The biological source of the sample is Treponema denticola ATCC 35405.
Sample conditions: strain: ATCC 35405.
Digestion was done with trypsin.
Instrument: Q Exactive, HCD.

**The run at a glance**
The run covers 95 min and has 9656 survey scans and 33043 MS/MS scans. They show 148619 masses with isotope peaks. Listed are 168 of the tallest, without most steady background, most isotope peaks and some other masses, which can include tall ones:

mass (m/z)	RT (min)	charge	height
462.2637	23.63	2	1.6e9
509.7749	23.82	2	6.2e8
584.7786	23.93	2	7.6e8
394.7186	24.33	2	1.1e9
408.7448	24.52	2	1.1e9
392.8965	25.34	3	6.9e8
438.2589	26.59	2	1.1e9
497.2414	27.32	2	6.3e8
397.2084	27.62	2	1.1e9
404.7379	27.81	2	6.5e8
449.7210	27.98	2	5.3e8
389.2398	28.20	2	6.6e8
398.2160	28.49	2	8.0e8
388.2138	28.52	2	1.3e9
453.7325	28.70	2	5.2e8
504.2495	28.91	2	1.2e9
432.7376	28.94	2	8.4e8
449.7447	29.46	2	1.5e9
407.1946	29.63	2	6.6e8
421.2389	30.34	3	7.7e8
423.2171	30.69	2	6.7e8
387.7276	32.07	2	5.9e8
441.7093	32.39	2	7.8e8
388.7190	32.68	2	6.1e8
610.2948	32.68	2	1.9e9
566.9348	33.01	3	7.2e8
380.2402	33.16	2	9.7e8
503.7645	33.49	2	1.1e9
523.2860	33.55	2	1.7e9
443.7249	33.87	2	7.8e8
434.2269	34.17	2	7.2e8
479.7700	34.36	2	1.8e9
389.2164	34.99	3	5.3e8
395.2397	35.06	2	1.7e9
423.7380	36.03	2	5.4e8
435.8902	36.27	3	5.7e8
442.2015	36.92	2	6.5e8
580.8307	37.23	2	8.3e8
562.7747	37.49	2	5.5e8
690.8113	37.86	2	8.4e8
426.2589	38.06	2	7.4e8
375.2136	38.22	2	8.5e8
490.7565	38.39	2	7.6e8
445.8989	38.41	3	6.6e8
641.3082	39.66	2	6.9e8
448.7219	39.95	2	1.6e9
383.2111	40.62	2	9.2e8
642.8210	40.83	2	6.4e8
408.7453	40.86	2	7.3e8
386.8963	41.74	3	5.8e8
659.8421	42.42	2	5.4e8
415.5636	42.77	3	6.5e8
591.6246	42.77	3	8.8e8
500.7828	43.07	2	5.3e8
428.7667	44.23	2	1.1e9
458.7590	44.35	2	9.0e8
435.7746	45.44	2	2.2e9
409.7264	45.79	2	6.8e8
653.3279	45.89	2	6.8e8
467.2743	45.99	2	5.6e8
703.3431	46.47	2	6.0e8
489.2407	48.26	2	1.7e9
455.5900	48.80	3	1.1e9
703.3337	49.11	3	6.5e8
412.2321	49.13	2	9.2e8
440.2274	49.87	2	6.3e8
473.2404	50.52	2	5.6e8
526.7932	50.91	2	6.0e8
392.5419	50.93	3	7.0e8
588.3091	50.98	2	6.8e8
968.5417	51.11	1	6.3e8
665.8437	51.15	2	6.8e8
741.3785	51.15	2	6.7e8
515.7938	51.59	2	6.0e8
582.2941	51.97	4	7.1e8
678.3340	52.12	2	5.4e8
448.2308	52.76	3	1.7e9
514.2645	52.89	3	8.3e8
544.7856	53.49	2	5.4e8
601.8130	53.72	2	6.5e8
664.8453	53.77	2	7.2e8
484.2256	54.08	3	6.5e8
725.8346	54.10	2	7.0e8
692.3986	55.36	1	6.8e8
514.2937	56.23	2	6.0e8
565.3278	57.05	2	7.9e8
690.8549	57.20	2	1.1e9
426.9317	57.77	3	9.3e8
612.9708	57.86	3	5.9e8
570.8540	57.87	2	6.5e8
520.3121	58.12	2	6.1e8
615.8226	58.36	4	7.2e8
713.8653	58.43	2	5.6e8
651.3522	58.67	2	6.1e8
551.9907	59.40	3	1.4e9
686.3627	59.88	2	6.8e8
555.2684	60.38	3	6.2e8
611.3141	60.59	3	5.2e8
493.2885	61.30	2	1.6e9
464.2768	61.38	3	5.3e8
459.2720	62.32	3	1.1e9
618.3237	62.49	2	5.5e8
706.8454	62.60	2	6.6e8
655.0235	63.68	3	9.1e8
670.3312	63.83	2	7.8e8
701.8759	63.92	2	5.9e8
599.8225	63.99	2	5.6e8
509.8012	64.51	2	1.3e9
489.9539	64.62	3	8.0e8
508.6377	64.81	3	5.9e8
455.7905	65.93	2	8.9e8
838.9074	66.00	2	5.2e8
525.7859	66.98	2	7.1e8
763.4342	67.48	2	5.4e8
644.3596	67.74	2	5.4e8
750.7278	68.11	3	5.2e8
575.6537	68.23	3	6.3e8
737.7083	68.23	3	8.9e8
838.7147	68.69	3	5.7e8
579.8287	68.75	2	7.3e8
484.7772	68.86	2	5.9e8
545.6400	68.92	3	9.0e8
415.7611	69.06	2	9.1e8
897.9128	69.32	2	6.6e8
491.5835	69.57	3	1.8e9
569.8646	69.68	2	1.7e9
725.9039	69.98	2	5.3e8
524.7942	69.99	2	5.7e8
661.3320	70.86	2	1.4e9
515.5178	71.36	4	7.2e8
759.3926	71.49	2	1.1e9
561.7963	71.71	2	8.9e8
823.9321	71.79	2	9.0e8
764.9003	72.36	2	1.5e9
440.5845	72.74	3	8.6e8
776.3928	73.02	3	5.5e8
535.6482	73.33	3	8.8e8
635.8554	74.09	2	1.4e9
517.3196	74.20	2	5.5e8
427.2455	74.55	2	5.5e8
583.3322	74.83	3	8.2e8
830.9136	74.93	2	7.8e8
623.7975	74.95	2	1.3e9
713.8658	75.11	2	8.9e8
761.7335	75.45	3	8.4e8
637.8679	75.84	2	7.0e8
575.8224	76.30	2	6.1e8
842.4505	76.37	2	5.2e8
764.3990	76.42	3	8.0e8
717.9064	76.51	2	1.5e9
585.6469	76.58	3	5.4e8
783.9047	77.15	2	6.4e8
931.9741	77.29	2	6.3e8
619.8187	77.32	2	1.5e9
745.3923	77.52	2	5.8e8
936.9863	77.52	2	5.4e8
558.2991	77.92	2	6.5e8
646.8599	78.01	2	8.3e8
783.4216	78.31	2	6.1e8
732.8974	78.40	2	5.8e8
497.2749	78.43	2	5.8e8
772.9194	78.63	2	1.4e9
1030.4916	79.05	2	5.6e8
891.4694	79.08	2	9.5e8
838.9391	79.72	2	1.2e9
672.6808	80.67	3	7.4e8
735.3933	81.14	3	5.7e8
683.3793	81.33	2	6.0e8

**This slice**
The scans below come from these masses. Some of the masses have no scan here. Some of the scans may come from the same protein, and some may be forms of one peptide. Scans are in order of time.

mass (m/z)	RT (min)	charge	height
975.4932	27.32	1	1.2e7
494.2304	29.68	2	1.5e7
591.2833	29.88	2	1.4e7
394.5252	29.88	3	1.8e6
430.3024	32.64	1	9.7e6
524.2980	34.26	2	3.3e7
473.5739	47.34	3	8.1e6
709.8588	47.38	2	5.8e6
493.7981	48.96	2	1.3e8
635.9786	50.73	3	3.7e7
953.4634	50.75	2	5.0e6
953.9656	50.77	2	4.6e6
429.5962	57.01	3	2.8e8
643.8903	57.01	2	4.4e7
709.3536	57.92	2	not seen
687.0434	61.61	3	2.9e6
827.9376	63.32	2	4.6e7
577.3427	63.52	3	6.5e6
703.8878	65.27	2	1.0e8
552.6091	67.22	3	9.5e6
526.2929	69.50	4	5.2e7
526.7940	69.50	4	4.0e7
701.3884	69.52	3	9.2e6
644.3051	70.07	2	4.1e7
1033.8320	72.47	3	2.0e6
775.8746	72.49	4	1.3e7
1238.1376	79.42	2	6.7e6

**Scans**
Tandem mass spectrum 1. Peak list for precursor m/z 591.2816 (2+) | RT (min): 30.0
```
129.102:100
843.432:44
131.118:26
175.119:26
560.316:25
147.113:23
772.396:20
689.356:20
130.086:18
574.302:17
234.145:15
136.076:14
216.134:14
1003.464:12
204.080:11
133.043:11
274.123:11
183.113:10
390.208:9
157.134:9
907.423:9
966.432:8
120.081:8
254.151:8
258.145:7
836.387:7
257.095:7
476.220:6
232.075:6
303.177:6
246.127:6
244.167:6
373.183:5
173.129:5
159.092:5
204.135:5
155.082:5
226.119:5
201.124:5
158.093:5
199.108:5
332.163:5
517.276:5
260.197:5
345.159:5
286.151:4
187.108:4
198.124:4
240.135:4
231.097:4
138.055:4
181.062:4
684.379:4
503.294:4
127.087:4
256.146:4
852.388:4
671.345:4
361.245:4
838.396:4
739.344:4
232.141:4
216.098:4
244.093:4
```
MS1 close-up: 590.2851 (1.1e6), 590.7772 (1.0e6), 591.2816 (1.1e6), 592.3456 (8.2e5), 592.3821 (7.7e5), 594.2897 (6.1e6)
Leading candidate: SKNYDGPWSK, very likely
Protein: Lipoprotein, putative (TDE_0015, Q73RS0)
Labelled peaks: 147.113: y1, 234.145: y2, 517.276: y4, 574.302: y5, 852.388: y7, 966.432: y8, 216.134: b2, 129.102: y1-18, 130.086: y1-17, 198.124: b2-18, 199.108: b2-17, 136.076: Imm-Y, 159.092: Imm-W
Probably co-isolated: IC[Carbamidomethyl]AM[Oxidation]EGLSQR, 2+, precursor 590.78. Ions: 175.119: y1, 274.123: b2, 303.177: y2, 345.159: b3, 390.208: y3, 503.294: y4, 560.316: y5, 689.356: y6

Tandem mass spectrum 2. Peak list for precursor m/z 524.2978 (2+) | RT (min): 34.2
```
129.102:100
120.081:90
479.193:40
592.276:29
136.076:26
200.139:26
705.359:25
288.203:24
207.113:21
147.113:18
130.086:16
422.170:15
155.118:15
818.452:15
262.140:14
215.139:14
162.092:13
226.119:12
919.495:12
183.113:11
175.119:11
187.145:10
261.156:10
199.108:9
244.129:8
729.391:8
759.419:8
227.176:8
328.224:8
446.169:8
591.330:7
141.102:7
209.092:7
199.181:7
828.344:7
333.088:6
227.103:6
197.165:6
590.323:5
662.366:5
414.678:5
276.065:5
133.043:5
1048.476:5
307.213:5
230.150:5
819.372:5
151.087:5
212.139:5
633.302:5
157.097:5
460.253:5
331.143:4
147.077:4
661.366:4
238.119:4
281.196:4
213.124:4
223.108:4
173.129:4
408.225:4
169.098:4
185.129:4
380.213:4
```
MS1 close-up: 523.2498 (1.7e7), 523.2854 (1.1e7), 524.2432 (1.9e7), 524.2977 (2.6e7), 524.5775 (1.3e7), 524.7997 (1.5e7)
Leading candidate: KTILLGC[Carbamidomethyl]DK, near certain
Protein: Lipoprotein, putative (TDE_0015, Q73RS0)
Labelled peaks: 147.113: y1, 262.140: y2, 422.170: y3, 479.193: y4, 592.276: y5, 705.359: y6, 818.452: y7, 919.495: y8, 460.253: y8^2, 230.150: b2, 129.102: y1-18, 130.086: y1-17, 244.129: y2-18, 212.139: b2-18, 213.124: b2-17, 328.224: internal-TIL, 331.143: internal-LGC[Carbamidomethyl], 333.088: internal-GC[Carbamidomethyl]D, 446.169: internal-LGC[Carbamidomethyl]D, 133.043: Imm-C(cam)

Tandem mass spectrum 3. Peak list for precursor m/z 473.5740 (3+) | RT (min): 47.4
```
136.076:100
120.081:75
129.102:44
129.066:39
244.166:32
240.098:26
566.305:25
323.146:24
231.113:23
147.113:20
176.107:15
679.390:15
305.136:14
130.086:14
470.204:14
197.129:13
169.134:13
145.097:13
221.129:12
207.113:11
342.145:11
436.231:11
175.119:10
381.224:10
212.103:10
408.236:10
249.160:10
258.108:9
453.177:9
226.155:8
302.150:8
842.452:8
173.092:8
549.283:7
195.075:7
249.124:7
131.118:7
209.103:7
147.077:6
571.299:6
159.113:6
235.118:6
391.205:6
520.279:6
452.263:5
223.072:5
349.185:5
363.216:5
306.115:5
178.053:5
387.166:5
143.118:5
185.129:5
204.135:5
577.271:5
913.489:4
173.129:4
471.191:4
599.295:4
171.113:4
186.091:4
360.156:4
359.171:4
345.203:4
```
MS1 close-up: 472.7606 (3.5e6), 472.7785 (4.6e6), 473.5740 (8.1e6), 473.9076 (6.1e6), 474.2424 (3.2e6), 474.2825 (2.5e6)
Leading candidate: EQFTAYINAHPK, near certain
Protein: Cyclic nucleotide binding domain protein (TDE_1298, Q73N58)
Labelled peaks: 147.113: y1, 244.166: y2, 381.224: y3, 452.263: y4, 566.305: y5, 679.390: y6, 842.452: y7, 913.489: y8, 258.108: b2, 129.102: y1-18, 130.086: y1-17, 226.155: y2-18, 363.216: y3-18, 549.283: y5-17, 240.098: b2-18, 387.166: b3-18, 145.097: internal-TA-28, 173.092: internal-TA, 209.103: internal-AH, 221.129: internal-FT-28, 231.113: internal-FT-18, 235.118: internal-HP, 249.124: internal-FT, 323.146: internal-NAH, 436.231: internal-INAH, 120.081: Imm-F, 136.076: Imm-Y

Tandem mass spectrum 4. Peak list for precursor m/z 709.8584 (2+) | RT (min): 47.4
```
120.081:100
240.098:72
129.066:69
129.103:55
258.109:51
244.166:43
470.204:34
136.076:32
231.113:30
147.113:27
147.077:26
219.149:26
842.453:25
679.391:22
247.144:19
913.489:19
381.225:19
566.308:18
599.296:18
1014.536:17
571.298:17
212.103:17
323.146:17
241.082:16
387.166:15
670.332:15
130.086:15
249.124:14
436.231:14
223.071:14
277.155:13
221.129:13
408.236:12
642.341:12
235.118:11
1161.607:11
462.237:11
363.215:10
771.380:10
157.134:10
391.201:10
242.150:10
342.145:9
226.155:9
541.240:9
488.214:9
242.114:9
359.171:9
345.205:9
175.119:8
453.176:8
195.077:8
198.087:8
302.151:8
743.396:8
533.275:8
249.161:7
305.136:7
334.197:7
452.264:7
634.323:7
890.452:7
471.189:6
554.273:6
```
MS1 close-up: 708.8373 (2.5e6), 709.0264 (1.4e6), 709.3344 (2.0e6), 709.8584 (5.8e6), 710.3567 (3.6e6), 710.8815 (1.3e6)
Same neutral mass as scan 3, at another charge and at about the same time. Shared peaks include scan 3's y1, y2, y3, y4, y5, y6, y7 and y8.
Leading candidate: EQFTAYINAHPK, near certain
Protein: Cyclic nucleotide binding domain protein (TDE_1298, Q73N58)
Labelled peaks: 147.113: y1, 244.166: y2, 381.225: y3, 452.264: y4, 566.308: y5, 679.391: y6, 842.453: y7, 913.489: y8, 1014.536: y9, 1161.607: y10, 258.109: b2, 129.103: y1-18, 130.086: y1-17, 226.155: y2-18, 363.215: y3-18, 240.098: b2-18, 241.082: b2-17, 387.166: b3-18, 488.214: b4-18, 221.129: internal-FT-28, 231.113: internal-FT-18, 235.118: internal-HP, 249.124: internal-FT, 249.161: internal-YI-28, 277.155: internal-YI, 323.146: internal-NAH, 391.201: internal-YIN, 436.231: internal-INAH, 462.237: internal-AYIN, 120.081: Imm-F, 136.076: Imm-Y

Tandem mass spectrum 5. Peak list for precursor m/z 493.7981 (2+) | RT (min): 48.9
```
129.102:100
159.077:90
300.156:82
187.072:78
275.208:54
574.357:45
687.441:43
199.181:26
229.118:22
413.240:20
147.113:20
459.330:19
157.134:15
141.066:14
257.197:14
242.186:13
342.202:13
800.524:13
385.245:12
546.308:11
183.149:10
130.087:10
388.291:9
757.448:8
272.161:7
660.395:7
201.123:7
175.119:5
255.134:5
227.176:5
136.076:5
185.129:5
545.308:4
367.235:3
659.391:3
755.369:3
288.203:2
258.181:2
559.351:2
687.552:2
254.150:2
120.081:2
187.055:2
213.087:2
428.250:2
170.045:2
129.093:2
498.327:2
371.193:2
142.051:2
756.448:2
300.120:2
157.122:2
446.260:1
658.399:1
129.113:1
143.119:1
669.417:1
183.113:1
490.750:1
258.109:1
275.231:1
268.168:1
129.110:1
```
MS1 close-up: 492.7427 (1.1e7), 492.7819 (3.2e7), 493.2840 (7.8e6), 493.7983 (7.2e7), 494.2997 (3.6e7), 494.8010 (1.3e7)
Leading candidate: DALIDAIKK, near certain
Protein: 5'-nucleotidase family protein (TDE_2257, Q73KG1)
Labelled peaks: 147.113: y1, 275.208: y2, 388.291: y3, 459.330: y4, 574.357: y5, 687.441: y6, 800.524: y7, 187.072: b2, 300.156: b3, 413.240: b4, 129.102: y1-18, 130.087: y1-17, 257.197: y2-18, 258.181: y2-17, 159.077: a2, 272.161: a3, 385.245: a4, 157.134: internal-AL-28, 185.129: internal-AL, 199.181: internal-LI-28, 201.123: internal-ID-28, 227.176: internal-LI, 229.118: internal-ID, 242.186: internal-IK, 342.202: internal-LID, 428.250: internal-DAIK

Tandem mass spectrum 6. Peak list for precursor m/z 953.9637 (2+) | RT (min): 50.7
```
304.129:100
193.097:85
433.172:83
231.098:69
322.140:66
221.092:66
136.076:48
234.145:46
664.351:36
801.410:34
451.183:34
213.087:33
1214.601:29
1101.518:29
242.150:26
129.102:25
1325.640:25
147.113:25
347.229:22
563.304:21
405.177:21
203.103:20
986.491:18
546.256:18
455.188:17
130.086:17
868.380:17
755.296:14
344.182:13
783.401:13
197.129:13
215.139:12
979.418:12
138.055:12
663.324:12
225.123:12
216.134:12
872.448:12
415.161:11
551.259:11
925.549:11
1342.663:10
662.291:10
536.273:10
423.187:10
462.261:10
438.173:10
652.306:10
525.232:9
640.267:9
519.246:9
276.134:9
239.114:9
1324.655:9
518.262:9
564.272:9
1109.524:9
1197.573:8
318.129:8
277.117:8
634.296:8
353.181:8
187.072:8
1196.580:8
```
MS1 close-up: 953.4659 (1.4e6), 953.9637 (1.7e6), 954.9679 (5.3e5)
Leading candidate: GYTEIQLDNAHTTDLSK selected as M+1, near certain
Protein: Lipoprotein, putative (TDE_0015, Q73RS0)
Labelled peaks: 147.113: y1, 234.145: y2, 347.229: y3, 462.261: y4, 563.304: y5, 664.351: y6, 801.410: y7, 872.448: y8, 986.491: y9, 1101.518: y10, 551.259: y10^2, 1214.601: y11, 1342.663: y12, 221.092: b2, 322.140: b3, 451.183: b4, 564.272: b5, 129.102: y1-18, 130.086: y1-17, 216.134: y2-18, 783.401: y7-18, 1196.580: y11-18, 1197.573: y11-17, 1324.655: y12-18, 1325.640: y12-17, 663.324: y12-17^2, 304.129: b3-18, 433.172: b4-18, 546.256: b5-18, 193.097: a2, 423.187: a4, 536.273: a5, 203.103: internal-TT, 213.087: internal-TE-18, 231.098: internal-TE, 239.114: internal-HT, 242.150: internal-IQ, 318.129: internal-TTD, 344.182: internal-TEI, 438.173: internal-DNAH, 455.188: internal-HTTD, 136.076: Imm-Y

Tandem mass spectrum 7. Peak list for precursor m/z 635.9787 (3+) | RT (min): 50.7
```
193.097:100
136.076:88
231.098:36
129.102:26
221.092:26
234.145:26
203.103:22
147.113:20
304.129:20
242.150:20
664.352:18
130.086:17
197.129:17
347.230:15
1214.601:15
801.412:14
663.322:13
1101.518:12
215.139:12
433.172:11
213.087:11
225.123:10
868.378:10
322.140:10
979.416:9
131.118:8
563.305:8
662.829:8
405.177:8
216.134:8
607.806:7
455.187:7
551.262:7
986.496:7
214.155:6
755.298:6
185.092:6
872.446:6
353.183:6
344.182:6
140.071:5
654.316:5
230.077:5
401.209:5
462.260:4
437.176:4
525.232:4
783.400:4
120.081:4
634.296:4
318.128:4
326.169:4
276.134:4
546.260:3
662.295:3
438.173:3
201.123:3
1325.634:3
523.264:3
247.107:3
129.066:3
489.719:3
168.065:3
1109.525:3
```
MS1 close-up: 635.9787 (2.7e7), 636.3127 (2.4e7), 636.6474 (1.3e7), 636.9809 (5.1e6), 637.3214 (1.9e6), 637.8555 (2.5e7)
Leading candidate: GYTEIQLDNAHTTDLSK, near certain
Protein: Lipoprotein, putative (TDE_0015, Q73RS0)
Labelled peaks: 147.113: y1, 234.145: y2, 347.230: y3, 462.260: y4, 563.305: y5, 664.352: y6, 801.412: y7, 401.209: y7^2, 872.446: y8, 986.496: y9, 1101.518: y10, 551.262: y10^2, 1214.601: y11, 607.806: y11^2, 221.092: b2, 322.140: b3, 129.102: y1-18, 130.086: y1-17, 216.134: y2-18, 783.400: y7-18, 662.829: y12-18^2, 304.129: b3-18, 433.172: b4-18, 546.260: b5-18, 193.097: a2, 185.092: internal-TT-18, 201.123: internal-LS, 203.103: internal-TT, 213.087: internal-TE-18, 214.155: internal-IQ-28, 230.077: internal-DN, 231.098: internal-TE, 242.150: internal-IQ, 318.128: internal-TTD, 326.169: internal-TEI-18, 344.182: internal-TEI, 438.173: internal-DNAH, 455.187: internal-HTTD, 136.076: Imm-Y

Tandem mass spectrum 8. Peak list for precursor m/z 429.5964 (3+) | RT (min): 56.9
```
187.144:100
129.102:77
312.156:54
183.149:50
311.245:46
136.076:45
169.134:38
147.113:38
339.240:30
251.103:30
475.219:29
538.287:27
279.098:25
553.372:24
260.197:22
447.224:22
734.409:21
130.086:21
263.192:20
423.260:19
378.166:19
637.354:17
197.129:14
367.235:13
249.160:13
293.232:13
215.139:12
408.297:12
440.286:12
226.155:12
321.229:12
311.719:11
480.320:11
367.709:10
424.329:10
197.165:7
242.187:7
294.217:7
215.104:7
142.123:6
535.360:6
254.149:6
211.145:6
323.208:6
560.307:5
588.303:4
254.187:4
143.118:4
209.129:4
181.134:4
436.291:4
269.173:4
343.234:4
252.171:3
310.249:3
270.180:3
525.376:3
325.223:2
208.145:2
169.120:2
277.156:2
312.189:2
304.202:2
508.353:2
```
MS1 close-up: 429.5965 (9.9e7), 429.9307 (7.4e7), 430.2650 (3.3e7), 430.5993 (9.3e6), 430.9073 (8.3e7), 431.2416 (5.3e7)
Leading candidate: TIKPIPVDYIK, near certain
Protein: 5'-nucleotidase family protein (TDE_2257, Q73KG1)
Labelled peaks: 147.113: y1, 260.197: y2, 423.260: y3, 538.287: y4, 637.354: y5, 734.409: y6, 367.709: y6^2, 215.139: b2, 343.234: b3, 440.286: b4, 553.372: b5, 129.102: y1-18, 130.086: y1-17, 242.187: y2-18, 197.129: b2-18, 325.223: b3-18, 535.360: b5-18, 187.144: a2, 525.376: a5, 312.156: internal-PVD, 339.240: internal-IKP, 378.166: internal-VDY, 436.291: internal-KPIP, 475.219: internal-PVDY, 588.303: internal-PVDYI, 136.076: Imm-Y

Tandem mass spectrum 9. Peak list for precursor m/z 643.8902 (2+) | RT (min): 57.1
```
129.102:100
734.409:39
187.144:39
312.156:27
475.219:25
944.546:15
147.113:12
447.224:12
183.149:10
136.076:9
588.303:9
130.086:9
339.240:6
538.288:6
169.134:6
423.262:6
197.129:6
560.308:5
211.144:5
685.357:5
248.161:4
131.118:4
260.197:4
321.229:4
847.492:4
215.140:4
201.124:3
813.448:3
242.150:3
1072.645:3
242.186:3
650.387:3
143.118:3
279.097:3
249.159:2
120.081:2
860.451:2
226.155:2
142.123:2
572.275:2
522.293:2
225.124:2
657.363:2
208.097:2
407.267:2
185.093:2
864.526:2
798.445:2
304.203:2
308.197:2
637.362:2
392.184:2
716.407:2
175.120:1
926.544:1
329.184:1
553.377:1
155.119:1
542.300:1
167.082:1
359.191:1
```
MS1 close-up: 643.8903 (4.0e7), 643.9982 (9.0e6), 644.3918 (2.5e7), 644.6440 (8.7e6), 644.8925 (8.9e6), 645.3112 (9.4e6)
Same neutral mass as scan 8, in a different charge state and at about the same time. Shared peaks include that scan's b2, b5, y1, y2, y3, y4, y5 and y6.
Leading candidate: TIKPIPVDYIK, near certain
Protein: 5'-nucleotidase family protein (TDE_2257, Q73KG1)
Labelled peaks: 147.113: y1, 260.197: y2, 423.262: y3, 538.288: y4, 637.362: y5, 734.409: y6, 847.492: y7, 944.546: y8, 1072.645: y9, 215.140: b2, 553.377: b5, 864.526: b8, 129.102: y1-18, 130.086: y1-17, 242.186: y2-18, 716.407: y6-18, 359.191: y6-17^2, 926.544: y8-18, 197.129: b2-18, 187.144: a2, 308.197: internal-PIP, 312.156: internal-PVD, 339.240: internal-IKP, 392.184: internal-DYI, 407.267: internal-PIPV, 475.219: internal-PVDY, 522.293: internal-PIPVD, 588.303: internal-PVDYI, 685.357: internal-PIPVDY, 136.076: Imm-Y

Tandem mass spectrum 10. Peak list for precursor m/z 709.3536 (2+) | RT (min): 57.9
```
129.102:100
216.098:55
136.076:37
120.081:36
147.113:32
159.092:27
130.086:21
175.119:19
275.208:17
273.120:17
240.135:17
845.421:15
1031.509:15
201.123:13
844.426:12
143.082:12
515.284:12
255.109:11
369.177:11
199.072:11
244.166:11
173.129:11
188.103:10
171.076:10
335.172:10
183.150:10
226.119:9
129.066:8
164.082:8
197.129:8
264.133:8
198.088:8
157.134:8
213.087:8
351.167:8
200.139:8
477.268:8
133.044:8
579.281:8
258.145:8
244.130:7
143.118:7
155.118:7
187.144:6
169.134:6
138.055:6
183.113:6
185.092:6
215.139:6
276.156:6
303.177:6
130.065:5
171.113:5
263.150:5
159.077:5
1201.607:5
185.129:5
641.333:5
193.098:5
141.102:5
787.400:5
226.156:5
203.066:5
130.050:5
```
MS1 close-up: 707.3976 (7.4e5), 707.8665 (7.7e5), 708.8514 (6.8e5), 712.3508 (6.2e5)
Leading candidate: NTGLWGFYSDKK selected as M+2, near certain
Protein: Lipoprotein, putative (TDE_0015, Q73RS0)
Labelled peaks: 147.113: y1, 275.208: y2, 477.268: y4, 787.400: y6, 844.426: y7, 216.098: b2, 273.120: b3, 129.102: y1-18, 130.086: y1-17, 198.088: b2-18, 199.072: b2-17, 255.109: b3-18, 369.177: b4-17, 188.103: a2, 143.118: internal-GL-28, 159.077: internal-TG, 171.113: internal-GL, 203.066: internal-SD, 244.130: internal-DK, 120.081: Imm-F, 136.076: Imm-Y, 159.092: Imm-W

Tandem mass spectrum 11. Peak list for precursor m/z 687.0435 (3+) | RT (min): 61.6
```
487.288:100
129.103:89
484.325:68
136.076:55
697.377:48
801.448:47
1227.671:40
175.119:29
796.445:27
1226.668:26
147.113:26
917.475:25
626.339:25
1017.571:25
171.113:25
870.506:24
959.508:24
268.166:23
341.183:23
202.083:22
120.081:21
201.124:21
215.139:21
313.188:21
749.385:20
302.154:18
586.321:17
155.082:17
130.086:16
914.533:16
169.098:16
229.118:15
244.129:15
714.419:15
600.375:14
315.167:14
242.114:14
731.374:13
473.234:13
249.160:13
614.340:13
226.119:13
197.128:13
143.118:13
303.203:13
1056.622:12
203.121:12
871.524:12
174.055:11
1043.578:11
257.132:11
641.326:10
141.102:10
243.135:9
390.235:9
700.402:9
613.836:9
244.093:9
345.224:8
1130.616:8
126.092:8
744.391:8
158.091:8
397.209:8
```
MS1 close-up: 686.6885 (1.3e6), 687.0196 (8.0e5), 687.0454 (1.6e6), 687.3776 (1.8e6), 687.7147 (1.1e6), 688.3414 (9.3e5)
Leading candidate: LYKADASPAVEISNLPSGVK, near certain
Protein: Lipoprotein, putative (TDE_0015, Q73RS0)
Labelled peaks: 147.113: y1, 303.203: y3, 390.235: y4, 487.288: y5, 600.375: y6, 714.419: y7, 801.448: y8, 914.533: y9, 1043.578: y10, 749.385: b7, 917.475: b9, 129.103: y1-18, 130.086: y1-17, 731.374: b7-18, 249.160: a2, 226.119: internal-SGV-18, 242.114: internal-PSG, 244.129: internal-SGV, 268.166: internal-PAV, 315.167: internal-KAD, 341.183: internal-PSGV, 397.209: internal-PAVE, 136.076: Imm-Y
Probably co-isolated: LGMVTSNEPGLYVAGSHGIR, 3+, precursor 686.69. Ions: 171.113: b2, 175.119: y1, 302.154: b3, 345.224: y3, 626.339: y6, 697.377: y7, 796.445: y8, 959.508: y9, 1226.668: y12

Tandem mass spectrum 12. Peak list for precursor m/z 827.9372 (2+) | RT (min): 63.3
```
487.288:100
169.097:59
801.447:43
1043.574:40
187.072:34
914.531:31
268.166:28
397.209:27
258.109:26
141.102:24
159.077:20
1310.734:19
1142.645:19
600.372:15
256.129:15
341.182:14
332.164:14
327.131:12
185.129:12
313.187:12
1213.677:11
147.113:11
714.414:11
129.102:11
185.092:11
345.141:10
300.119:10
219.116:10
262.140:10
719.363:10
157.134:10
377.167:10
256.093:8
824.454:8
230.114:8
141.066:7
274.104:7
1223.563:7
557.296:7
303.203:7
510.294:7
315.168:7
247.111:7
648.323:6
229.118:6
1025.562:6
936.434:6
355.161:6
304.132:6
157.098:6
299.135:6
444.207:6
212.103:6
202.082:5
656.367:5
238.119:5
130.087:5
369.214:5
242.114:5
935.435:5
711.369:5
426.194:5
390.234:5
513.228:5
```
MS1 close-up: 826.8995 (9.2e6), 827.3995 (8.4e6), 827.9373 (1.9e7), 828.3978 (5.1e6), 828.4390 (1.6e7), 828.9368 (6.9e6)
Against scan 11, the neutral mass is about 404.25 Da lighter. The peaks in common include that scan's y3, y4, y5, y6, y7, y8, y9 and y10. Shifted by that mass: scan 11's b7 to 345.141 (b4 here), b9 to 513.228 (b6 here).
Leading candidate: ADASPAVEISNLPSGVK, near certain
Protein: Lipoprotein, putative (TDE_0015, Q73RS0)
Labelled peaks: 147.113: y1, 303.203: y3, 390.234: y4, 487.288: y5, 600.372: y6, 714.414: y7, 801.447: y8, 914.531: y9, 1043.574: y10, 1142.645: y11, 1213.677: y12, 1310.734: y13, 187.072: b2, 258.109: b3, 345.141: b4, 513.228: b6, 129.102: y1-18, 130.087: y1-17, 1025.562: y10-18, 327.131: b4-18, 159.077: a2, 230.114: a3, 141.102: internal-PA-28, 157.098: internal-GV, 169.097: internal-PA, 185.092: internal-SP, 202.082: internal-SN, 229.118: internal-VE, 238.119: internal-ASP-18, 242.114: internal-PSG, 256.093: internal-DAS-18, 256.129: internal-ASP, 268.166: internal-PAV, 274.104: internal-DAS, 315.168: internal-ISN, 341.182: internal-PSGV, 397.209: internal-PAVE, 444.207: internal-EISN, 510.294: internal-PAVEI

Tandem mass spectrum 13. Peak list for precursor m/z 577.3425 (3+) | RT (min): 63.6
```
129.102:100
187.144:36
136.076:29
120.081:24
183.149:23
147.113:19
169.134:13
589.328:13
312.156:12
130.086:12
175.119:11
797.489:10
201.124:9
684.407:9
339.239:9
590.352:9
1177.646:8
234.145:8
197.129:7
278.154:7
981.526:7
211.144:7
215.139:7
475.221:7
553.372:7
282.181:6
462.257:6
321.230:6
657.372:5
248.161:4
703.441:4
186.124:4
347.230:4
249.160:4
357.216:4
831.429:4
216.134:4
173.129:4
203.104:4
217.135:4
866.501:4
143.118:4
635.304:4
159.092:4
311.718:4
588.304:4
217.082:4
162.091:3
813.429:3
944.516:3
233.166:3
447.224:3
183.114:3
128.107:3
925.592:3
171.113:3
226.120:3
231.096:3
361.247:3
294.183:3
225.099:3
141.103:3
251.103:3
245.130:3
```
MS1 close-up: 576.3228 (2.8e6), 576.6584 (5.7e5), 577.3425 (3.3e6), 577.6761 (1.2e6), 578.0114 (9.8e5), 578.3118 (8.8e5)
Compared with scan 8, this peptide measures about 443.24 Da heavier. Recurring here: that scan's b2, b5 and y1. Shifted by that mass, divided by the ion's charge: that scan's y2 to 703.441 (y6 here), y3 to 866.501 (y7 here), y4 to 981.526 (y8 here), y6 to 1177.646 (y10 here), y6^2 to 589.328 (y10^2 here).
Leading candidate: TIKPIPVDYIKDISK, near certain
Protein: 5'-nucleotidase family protein (TDE_2257, Q73KG1)
Labelled peaks: 147.113: y1, 234.145: y2, 347.230: y3, 462.257: y4, 590.352: y5, 703.441: y6, 866.501: y7, 981.526: y8, 1177.646: y10, 589.328: y10^2, 215.139: b2, 553.372: b5, 129.102: y1-18, 130.086: y1-17, 216.134: y2-18, 197.129: b2-18, 187.144: a2, 312.156: internal-PVD, 339.239: internal-IKP, 357.216: internal-IKD, 475.221: internal-PVDY, 588.304: internal-PVDYI, 136.076: Imm-Y

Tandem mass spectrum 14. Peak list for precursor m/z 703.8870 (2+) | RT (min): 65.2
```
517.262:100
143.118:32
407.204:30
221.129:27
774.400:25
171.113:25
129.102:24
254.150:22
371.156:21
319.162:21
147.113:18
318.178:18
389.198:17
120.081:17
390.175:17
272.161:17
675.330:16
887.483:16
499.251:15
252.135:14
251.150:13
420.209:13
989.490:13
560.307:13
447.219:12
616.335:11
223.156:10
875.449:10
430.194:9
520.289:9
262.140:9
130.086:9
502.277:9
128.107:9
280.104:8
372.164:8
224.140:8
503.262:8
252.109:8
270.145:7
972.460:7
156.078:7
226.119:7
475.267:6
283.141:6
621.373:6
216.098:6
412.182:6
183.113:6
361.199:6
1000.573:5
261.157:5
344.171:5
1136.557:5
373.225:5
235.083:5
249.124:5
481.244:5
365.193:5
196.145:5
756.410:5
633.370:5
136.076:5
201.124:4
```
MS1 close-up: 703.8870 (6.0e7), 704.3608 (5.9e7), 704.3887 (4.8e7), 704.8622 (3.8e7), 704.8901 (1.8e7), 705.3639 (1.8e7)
Leading candidate: unassigned

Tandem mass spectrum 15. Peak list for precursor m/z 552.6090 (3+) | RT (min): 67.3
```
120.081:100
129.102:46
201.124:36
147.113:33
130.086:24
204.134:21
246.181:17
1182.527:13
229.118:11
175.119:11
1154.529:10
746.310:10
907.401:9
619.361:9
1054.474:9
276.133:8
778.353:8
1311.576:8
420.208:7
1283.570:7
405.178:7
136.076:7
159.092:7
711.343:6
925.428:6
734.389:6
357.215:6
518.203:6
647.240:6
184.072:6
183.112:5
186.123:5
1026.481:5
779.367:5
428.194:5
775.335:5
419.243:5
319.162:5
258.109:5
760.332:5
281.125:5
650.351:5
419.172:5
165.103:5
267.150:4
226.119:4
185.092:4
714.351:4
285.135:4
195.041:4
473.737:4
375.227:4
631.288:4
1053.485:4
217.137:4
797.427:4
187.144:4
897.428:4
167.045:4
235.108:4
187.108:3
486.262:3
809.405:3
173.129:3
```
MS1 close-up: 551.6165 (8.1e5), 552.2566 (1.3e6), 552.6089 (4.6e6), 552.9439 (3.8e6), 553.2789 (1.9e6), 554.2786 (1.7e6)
Leading candidate: VEMDRDIFFQEVK, near certain
Protein: Cyclic nucleotide binding domain protein (TDE_1298, Q73N58)
Labelled peaks: 147.113: y1, 246.181: y2, 375.227: y3, 650.351: y5, 797.427: y6, 714.351: y11^2, 229.118: b2, 631.288: b5, 746.310: b6, 129.102: y1-18, 130.086: y1-17, 357.215: y3-18, 486.262: y4-17, 201.124: a2, 258.109: internal-QE, 276.133: internal-FQ, 405.178: internal-FQE, 518.203: internal-MDRD, 120.081: Imm-F

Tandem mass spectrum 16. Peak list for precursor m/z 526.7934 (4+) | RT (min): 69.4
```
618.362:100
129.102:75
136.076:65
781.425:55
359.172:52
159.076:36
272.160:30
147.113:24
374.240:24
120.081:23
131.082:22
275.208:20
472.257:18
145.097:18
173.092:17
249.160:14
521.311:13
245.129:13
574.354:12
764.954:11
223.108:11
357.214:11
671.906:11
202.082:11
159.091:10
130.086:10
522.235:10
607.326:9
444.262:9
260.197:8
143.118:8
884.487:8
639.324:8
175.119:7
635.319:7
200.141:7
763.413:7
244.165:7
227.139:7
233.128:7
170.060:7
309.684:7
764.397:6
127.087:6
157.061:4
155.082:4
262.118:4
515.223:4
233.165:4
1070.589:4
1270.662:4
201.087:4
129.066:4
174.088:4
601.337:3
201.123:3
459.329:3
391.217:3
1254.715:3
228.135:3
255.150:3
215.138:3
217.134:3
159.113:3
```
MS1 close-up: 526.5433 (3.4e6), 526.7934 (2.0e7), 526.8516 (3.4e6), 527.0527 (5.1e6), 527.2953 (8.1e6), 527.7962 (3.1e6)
Leading candidate: ATNSAESVSIRDALIDAIKK selected as M+2, very likely
Protein: 5'-nucleotidase family protein (TDE_2257, Q73KG1)
Labelled peaks: 147.113: y1, 275.208: y2, 459.329: y4, 574.354: y5, 671.906: y12^2, 764.954: y14^2, 173.092: b2, 129.102: y1-18, 130.086: y1-17, 155.082: b2-18, 145.097: a2

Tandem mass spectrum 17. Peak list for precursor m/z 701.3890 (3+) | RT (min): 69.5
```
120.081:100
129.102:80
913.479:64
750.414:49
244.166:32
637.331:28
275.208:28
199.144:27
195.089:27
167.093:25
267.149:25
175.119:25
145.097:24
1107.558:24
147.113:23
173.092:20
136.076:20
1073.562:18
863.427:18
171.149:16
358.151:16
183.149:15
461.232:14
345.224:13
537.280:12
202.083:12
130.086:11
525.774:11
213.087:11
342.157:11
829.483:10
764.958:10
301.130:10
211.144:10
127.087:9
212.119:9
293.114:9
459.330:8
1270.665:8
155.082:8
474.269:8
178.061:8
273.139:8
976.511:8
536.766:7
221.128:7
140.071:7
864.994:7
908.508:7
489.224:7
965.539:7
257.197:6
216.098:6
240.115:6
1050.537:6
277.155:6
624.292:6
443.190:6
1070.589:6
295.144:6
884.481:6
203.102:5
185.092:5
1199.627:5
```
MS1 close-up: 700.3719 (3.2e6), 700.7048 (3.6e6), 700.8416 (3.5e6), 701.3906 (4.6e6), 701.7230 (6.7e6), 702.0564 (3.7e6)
Against scan 5, this peptide measures about 1115.56 Da heavier. The peaks in common include that scan's y1, y2 and y4.
Leading candidate: ATNSAESVSIRDALIDAIKK, very likely
Protein: 5'-nucleotidase family protein (TDE_2257, Q73KG1)
Labelled peaks: 147.113: y1, 275.208: y2, 459.330: y4, 764.958: y14^2, 829.483: y15^2, 864.994: y16^2, 908.508: y17^2, 965.539: y18^2, 173.092: b2, 129.102: y1-18, 130.086: y1-17, 257.197: y2-18, 155.082: b2-18, 145.097: a2

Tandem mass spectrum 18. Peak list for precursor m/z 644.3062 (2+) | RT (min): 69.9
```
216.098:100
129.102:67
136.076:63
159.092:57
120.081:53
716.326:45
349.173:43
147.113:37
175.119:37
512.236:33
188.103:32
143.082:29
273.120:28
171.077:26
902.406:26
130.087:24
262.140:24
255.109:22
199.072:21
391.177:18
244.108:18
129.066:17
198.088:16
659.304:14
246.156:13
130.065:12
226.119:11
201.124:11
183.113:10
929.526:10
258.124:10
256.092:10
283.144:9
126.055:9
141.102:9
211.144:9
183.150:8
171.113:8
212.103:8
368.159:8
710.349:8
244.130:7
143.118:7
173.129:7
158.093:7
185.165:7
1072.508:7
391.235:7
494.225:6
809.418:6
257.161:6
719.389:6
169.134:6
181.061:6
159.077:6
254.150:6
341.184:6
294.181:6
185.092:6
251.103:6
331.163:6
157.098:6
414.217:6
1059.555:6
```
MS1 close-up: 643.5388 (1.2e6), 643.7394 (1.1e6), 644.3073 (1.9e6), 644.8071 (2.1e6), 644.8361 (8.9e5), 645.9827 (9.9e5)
Leading candidate: NTGLWGFYSDK, near certain
Protein: Lipoprotein, putative (TDE_0015, Q73RS0)
Labelled peaks: 147.113: y1, 262.140: y2, 349.173: y3, 512.236: y4, 659.304: y5, 716.326: y6, 902.406: y7, 1072.508: y9, 216.098: b2, 273.120: b3, 129.102: y1-18, 130.087: y1-17, 244.130: y2-18, 331.163: y3-18, 494.225: y4-18, 198.088: b2-18, 199.072: b2-17, 255.109: b3-18, 256.092: b3-17, 188.103: a2, 143.118: internal-GL-28, 159.077: internal-TG, 171.113: internal-GL, 244.108: internal-WG, 251.103: internal-YS, 368.159: internal-GFY, 391.177: internal-WGF, 414.217: internal-GLWG, 120.081: Imm-F, 136.076: Imm-Y, 159.092: Imm-W

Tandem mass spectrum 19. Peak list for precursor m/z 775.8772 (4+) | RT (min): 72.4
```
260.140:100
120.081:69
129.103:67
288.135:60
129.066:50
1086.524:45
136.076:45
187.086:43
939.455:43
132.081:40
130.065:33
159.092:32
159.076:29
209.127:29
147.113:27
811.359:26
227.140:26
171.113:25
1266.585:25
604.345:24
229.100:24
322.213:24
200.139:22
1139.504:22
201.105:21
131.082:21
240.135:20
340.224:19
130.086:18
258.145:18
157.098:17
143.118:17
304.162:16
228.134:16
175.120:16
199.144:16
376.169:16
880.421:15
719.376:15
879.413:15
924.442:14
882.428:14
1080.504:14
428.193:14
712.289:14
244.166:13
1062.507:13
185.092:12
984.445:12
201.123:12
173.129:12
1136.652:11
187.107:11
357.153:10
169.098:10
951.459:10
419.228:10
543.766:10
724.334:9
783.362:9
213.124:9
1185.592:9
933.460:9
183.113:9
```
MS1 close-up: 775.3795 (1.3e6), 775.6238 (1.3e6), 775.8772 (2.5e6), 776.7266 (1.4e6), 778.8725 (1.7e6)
Leading candidate: TWSAVSGSDDIHVIAGDTTVFGYDSNQKK selected as M+2, very likely
Protein: Lipoprotein, putative (TDE_0015, Q73RS0)
Labelled peaks: 147.113: y1, 604.345: y5, 719.376: y6, 882.428: y7, 939.455: y8, 1086.524: y9, 543.766: y9^2, 1185.592: y10, 288.135: b2, 129.103: y1-18, 130.086: y1-17, 357.153: b3-18, 428.193: b4-18, 260.140: a2, 240.135: internal-SAV-18, 258.145: internal-SAV, 120.081: Imm-F, 136.076: Imm-Y, 159.092: Imm-W

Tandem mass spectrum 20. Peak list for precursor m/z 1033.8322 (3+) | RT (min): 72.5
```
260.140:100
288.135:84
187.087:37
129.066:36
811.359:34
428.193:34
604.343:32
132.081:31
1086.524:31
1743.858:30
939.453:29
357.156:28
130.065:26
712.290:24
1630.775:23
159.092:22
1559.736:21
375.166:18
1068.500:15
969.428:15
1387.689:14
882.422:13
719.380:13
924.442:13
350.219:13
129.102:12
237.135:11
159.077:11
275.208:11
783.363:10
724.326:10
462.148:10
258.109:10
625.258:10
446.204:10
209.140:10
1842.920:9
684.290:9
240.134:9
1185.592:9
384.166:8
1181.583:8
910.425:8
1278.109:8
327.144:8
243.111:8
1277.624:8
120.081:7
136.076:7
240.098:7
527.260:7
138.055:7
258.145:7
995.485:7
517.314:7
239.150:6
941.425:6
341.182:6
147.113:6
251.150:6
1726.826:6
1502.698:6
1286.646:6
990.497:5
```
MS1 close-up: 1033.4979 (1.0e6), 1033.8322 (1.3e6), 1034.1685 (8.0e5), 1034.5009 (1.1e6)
Leading candidate: TWSAVSGSDDIHVIAGDTTVFGYDSNQKK selected as M+1, near certain
Protein: Lipoprotein, putative (TDE_0015, Q73RS0)
Labelled peaks: 147.113: y1, 275.208: y2, 517.314: y4, 604.343: y5, 939.453: y8, 1086.524: y9, 1185.592: y10, 1286.646: y11, 1387.689: y12, 1559.736: y14, 1630.775: y15, 1743.858: y16, 1842.920: y17, 990.497: y18^2, 288.135: b2, 375.166: b3, 446.204: b4, 129.102: y1-18, 1726.826: y16-17, 357.156: b3-18, 428.193: b4-18, 527.260: b5-18, 260.140: a2, 129.066: internal-AG, 159.077: internal-SA, 209.140: internal-HV-28, 237.135: internal-HV, 240.134: internal-SAV-18, 243.111: internal-NQ, 251.150: internal-IH, 258.145: internal-SAV, 350.219: internal-IHV, 120.081: Imm-F, 136.076: Imm-Y, 159.092: Imm-W

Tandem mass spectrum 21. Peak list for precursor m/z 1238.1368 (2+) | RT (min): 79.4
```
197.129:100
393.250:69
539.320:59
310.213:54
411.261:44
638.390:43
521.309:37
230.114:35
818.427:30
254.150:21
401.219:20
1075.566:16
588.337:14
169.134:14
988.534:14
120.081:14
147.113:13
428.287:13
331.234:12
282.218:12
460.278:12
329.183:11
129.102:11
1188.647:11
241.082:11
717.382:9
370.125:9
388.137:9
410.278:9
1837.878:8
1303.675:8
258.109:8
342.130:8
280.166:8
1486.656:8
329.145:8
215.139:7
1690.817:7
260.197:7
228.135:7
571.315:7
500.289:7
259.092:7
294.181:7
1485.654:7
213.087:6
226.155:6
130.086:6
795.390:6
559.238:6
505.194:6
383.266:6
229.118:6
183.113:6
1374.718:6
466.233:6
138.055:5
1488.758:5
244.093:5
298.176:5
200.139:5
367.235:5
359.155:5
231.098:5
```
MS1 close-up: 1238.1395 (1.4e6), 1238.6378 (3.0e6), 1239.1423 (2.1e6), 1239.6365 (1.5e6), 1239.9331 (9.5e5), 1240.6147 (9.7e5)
Leading candidate: no reliable match

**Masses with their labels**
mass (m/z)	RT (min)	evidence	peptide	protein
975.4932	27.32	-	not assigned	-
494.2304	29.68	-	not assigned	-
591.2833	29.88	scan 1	SKNYDGPWSK	Lipoprotein, putative (Q73RS0)
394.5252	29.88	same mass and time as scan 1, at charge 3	SKNYDGPWSK	Lipoprotein, putative (Q73RS0)
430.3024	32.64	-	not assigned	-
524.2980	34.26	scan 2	KTILLGC[Carbamidomethyl]DK	Lipoprotein, putative (Q73RS0)
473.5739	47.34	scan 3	EQFTAYINAHPK	Cyclic nucleotide binding domain protein (Q73N58)
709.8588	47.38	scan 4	EQFTAYINAHPK	Cyclic nucleotide binding domain protein (Q73N58)
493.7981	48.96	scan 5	DALIDAIKK	5'-nucleotidase family protein (Q73KG1)
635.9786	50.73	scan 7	GYTEIQLDNAHTTDLSK	Lipoprotein, putative (Q73RS0)
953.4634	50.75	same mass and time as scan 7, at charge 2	GYTEIQLDNAHTTDLSK	Lipoprotein, putative (Q73RS0)
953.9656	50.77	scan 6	GYTEIQLDNAHTTDLSK selected as M+1	Lipoprotein, putative (Q73RS0)
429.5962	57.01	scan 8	TIKPIPVDYIK	5'-nucleotidase family protein (Q73KG1)
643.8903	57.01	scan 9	TIKPIPVDYIK	5'-nucleotidase family protein (Q73KG1)
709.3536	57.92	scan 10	NTGLWGFYSDKK selected as M+2	Lipoprotein, putative (Q73RS0)
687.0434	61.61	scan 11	LYKADASPAVEISNLPSGVK	Lipoprotein, putative (Q73RS0)
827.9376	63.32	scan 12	ADASPAVEISNLPSGVK	Lipoprotein, putative (Q73RS0)
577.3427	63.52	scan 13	TIKPIPVDYIKDISK	5'-nucleotidase family protein (Q73KG1)
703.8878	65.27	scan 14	not assigned	-
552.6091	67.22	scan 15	VEMDRDIFFQEVK	Cyclic nucleotide binding domain protein (Q73N58)
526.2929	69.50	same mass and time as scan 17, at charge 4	ATNSAESVSIRDALIDAIKK	5'-nucleotidase family protein (Q73KG1)
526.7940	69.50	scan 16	ATNSAESVSIRDALIDAIKK selected as M+2	5'-nucleotidase family protein (Q73KG1)
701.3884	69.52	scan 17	ATNSAESVSIRDALIDAIKK	5'-nucleotidase family protein (Q73KG1)
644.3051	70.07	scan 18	NTGLWGFYSDK	Lipoprotein, putative (Q73RS0)
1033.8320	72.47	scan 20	TWSAVSGSDDIHVIAGDTTVFGYDSNQKK selected as M+1	Lipoprotein, putative (Q73RS0)
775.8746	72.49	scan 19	TWSAVSGSDDIHVIAGDTTVFGYDSNQKK selected as M+2	Lipoprotein, putative (Q73RS0)
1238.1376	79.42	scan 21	not assigned	-

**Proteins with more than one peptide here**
- Scans 1, 2, 6, 7, 10, 11, 12, 18, 19 and 20: 8 peptides of Lipoprotein, putative (TDE_0015, Q73RS0). These scans cover residues 67-76, 111-139, 177-196, 243-268 and 328-339 of its 345 residues.
- Scans 3, 4 and 15: 2 peptides of Cyclic nucleotide binding domain protein (TDE_1298, Q73N58). These scans cover residues 4-16 and 116-127 of its 177 residues.
- Scans 5, 8, 9, 13, 16 and 17: 4 peptides of 5'-nucleotidase family protein (TDE_2257, Q73KG1). These scans cover residues 497-516 and 519-533 of its 533 residues.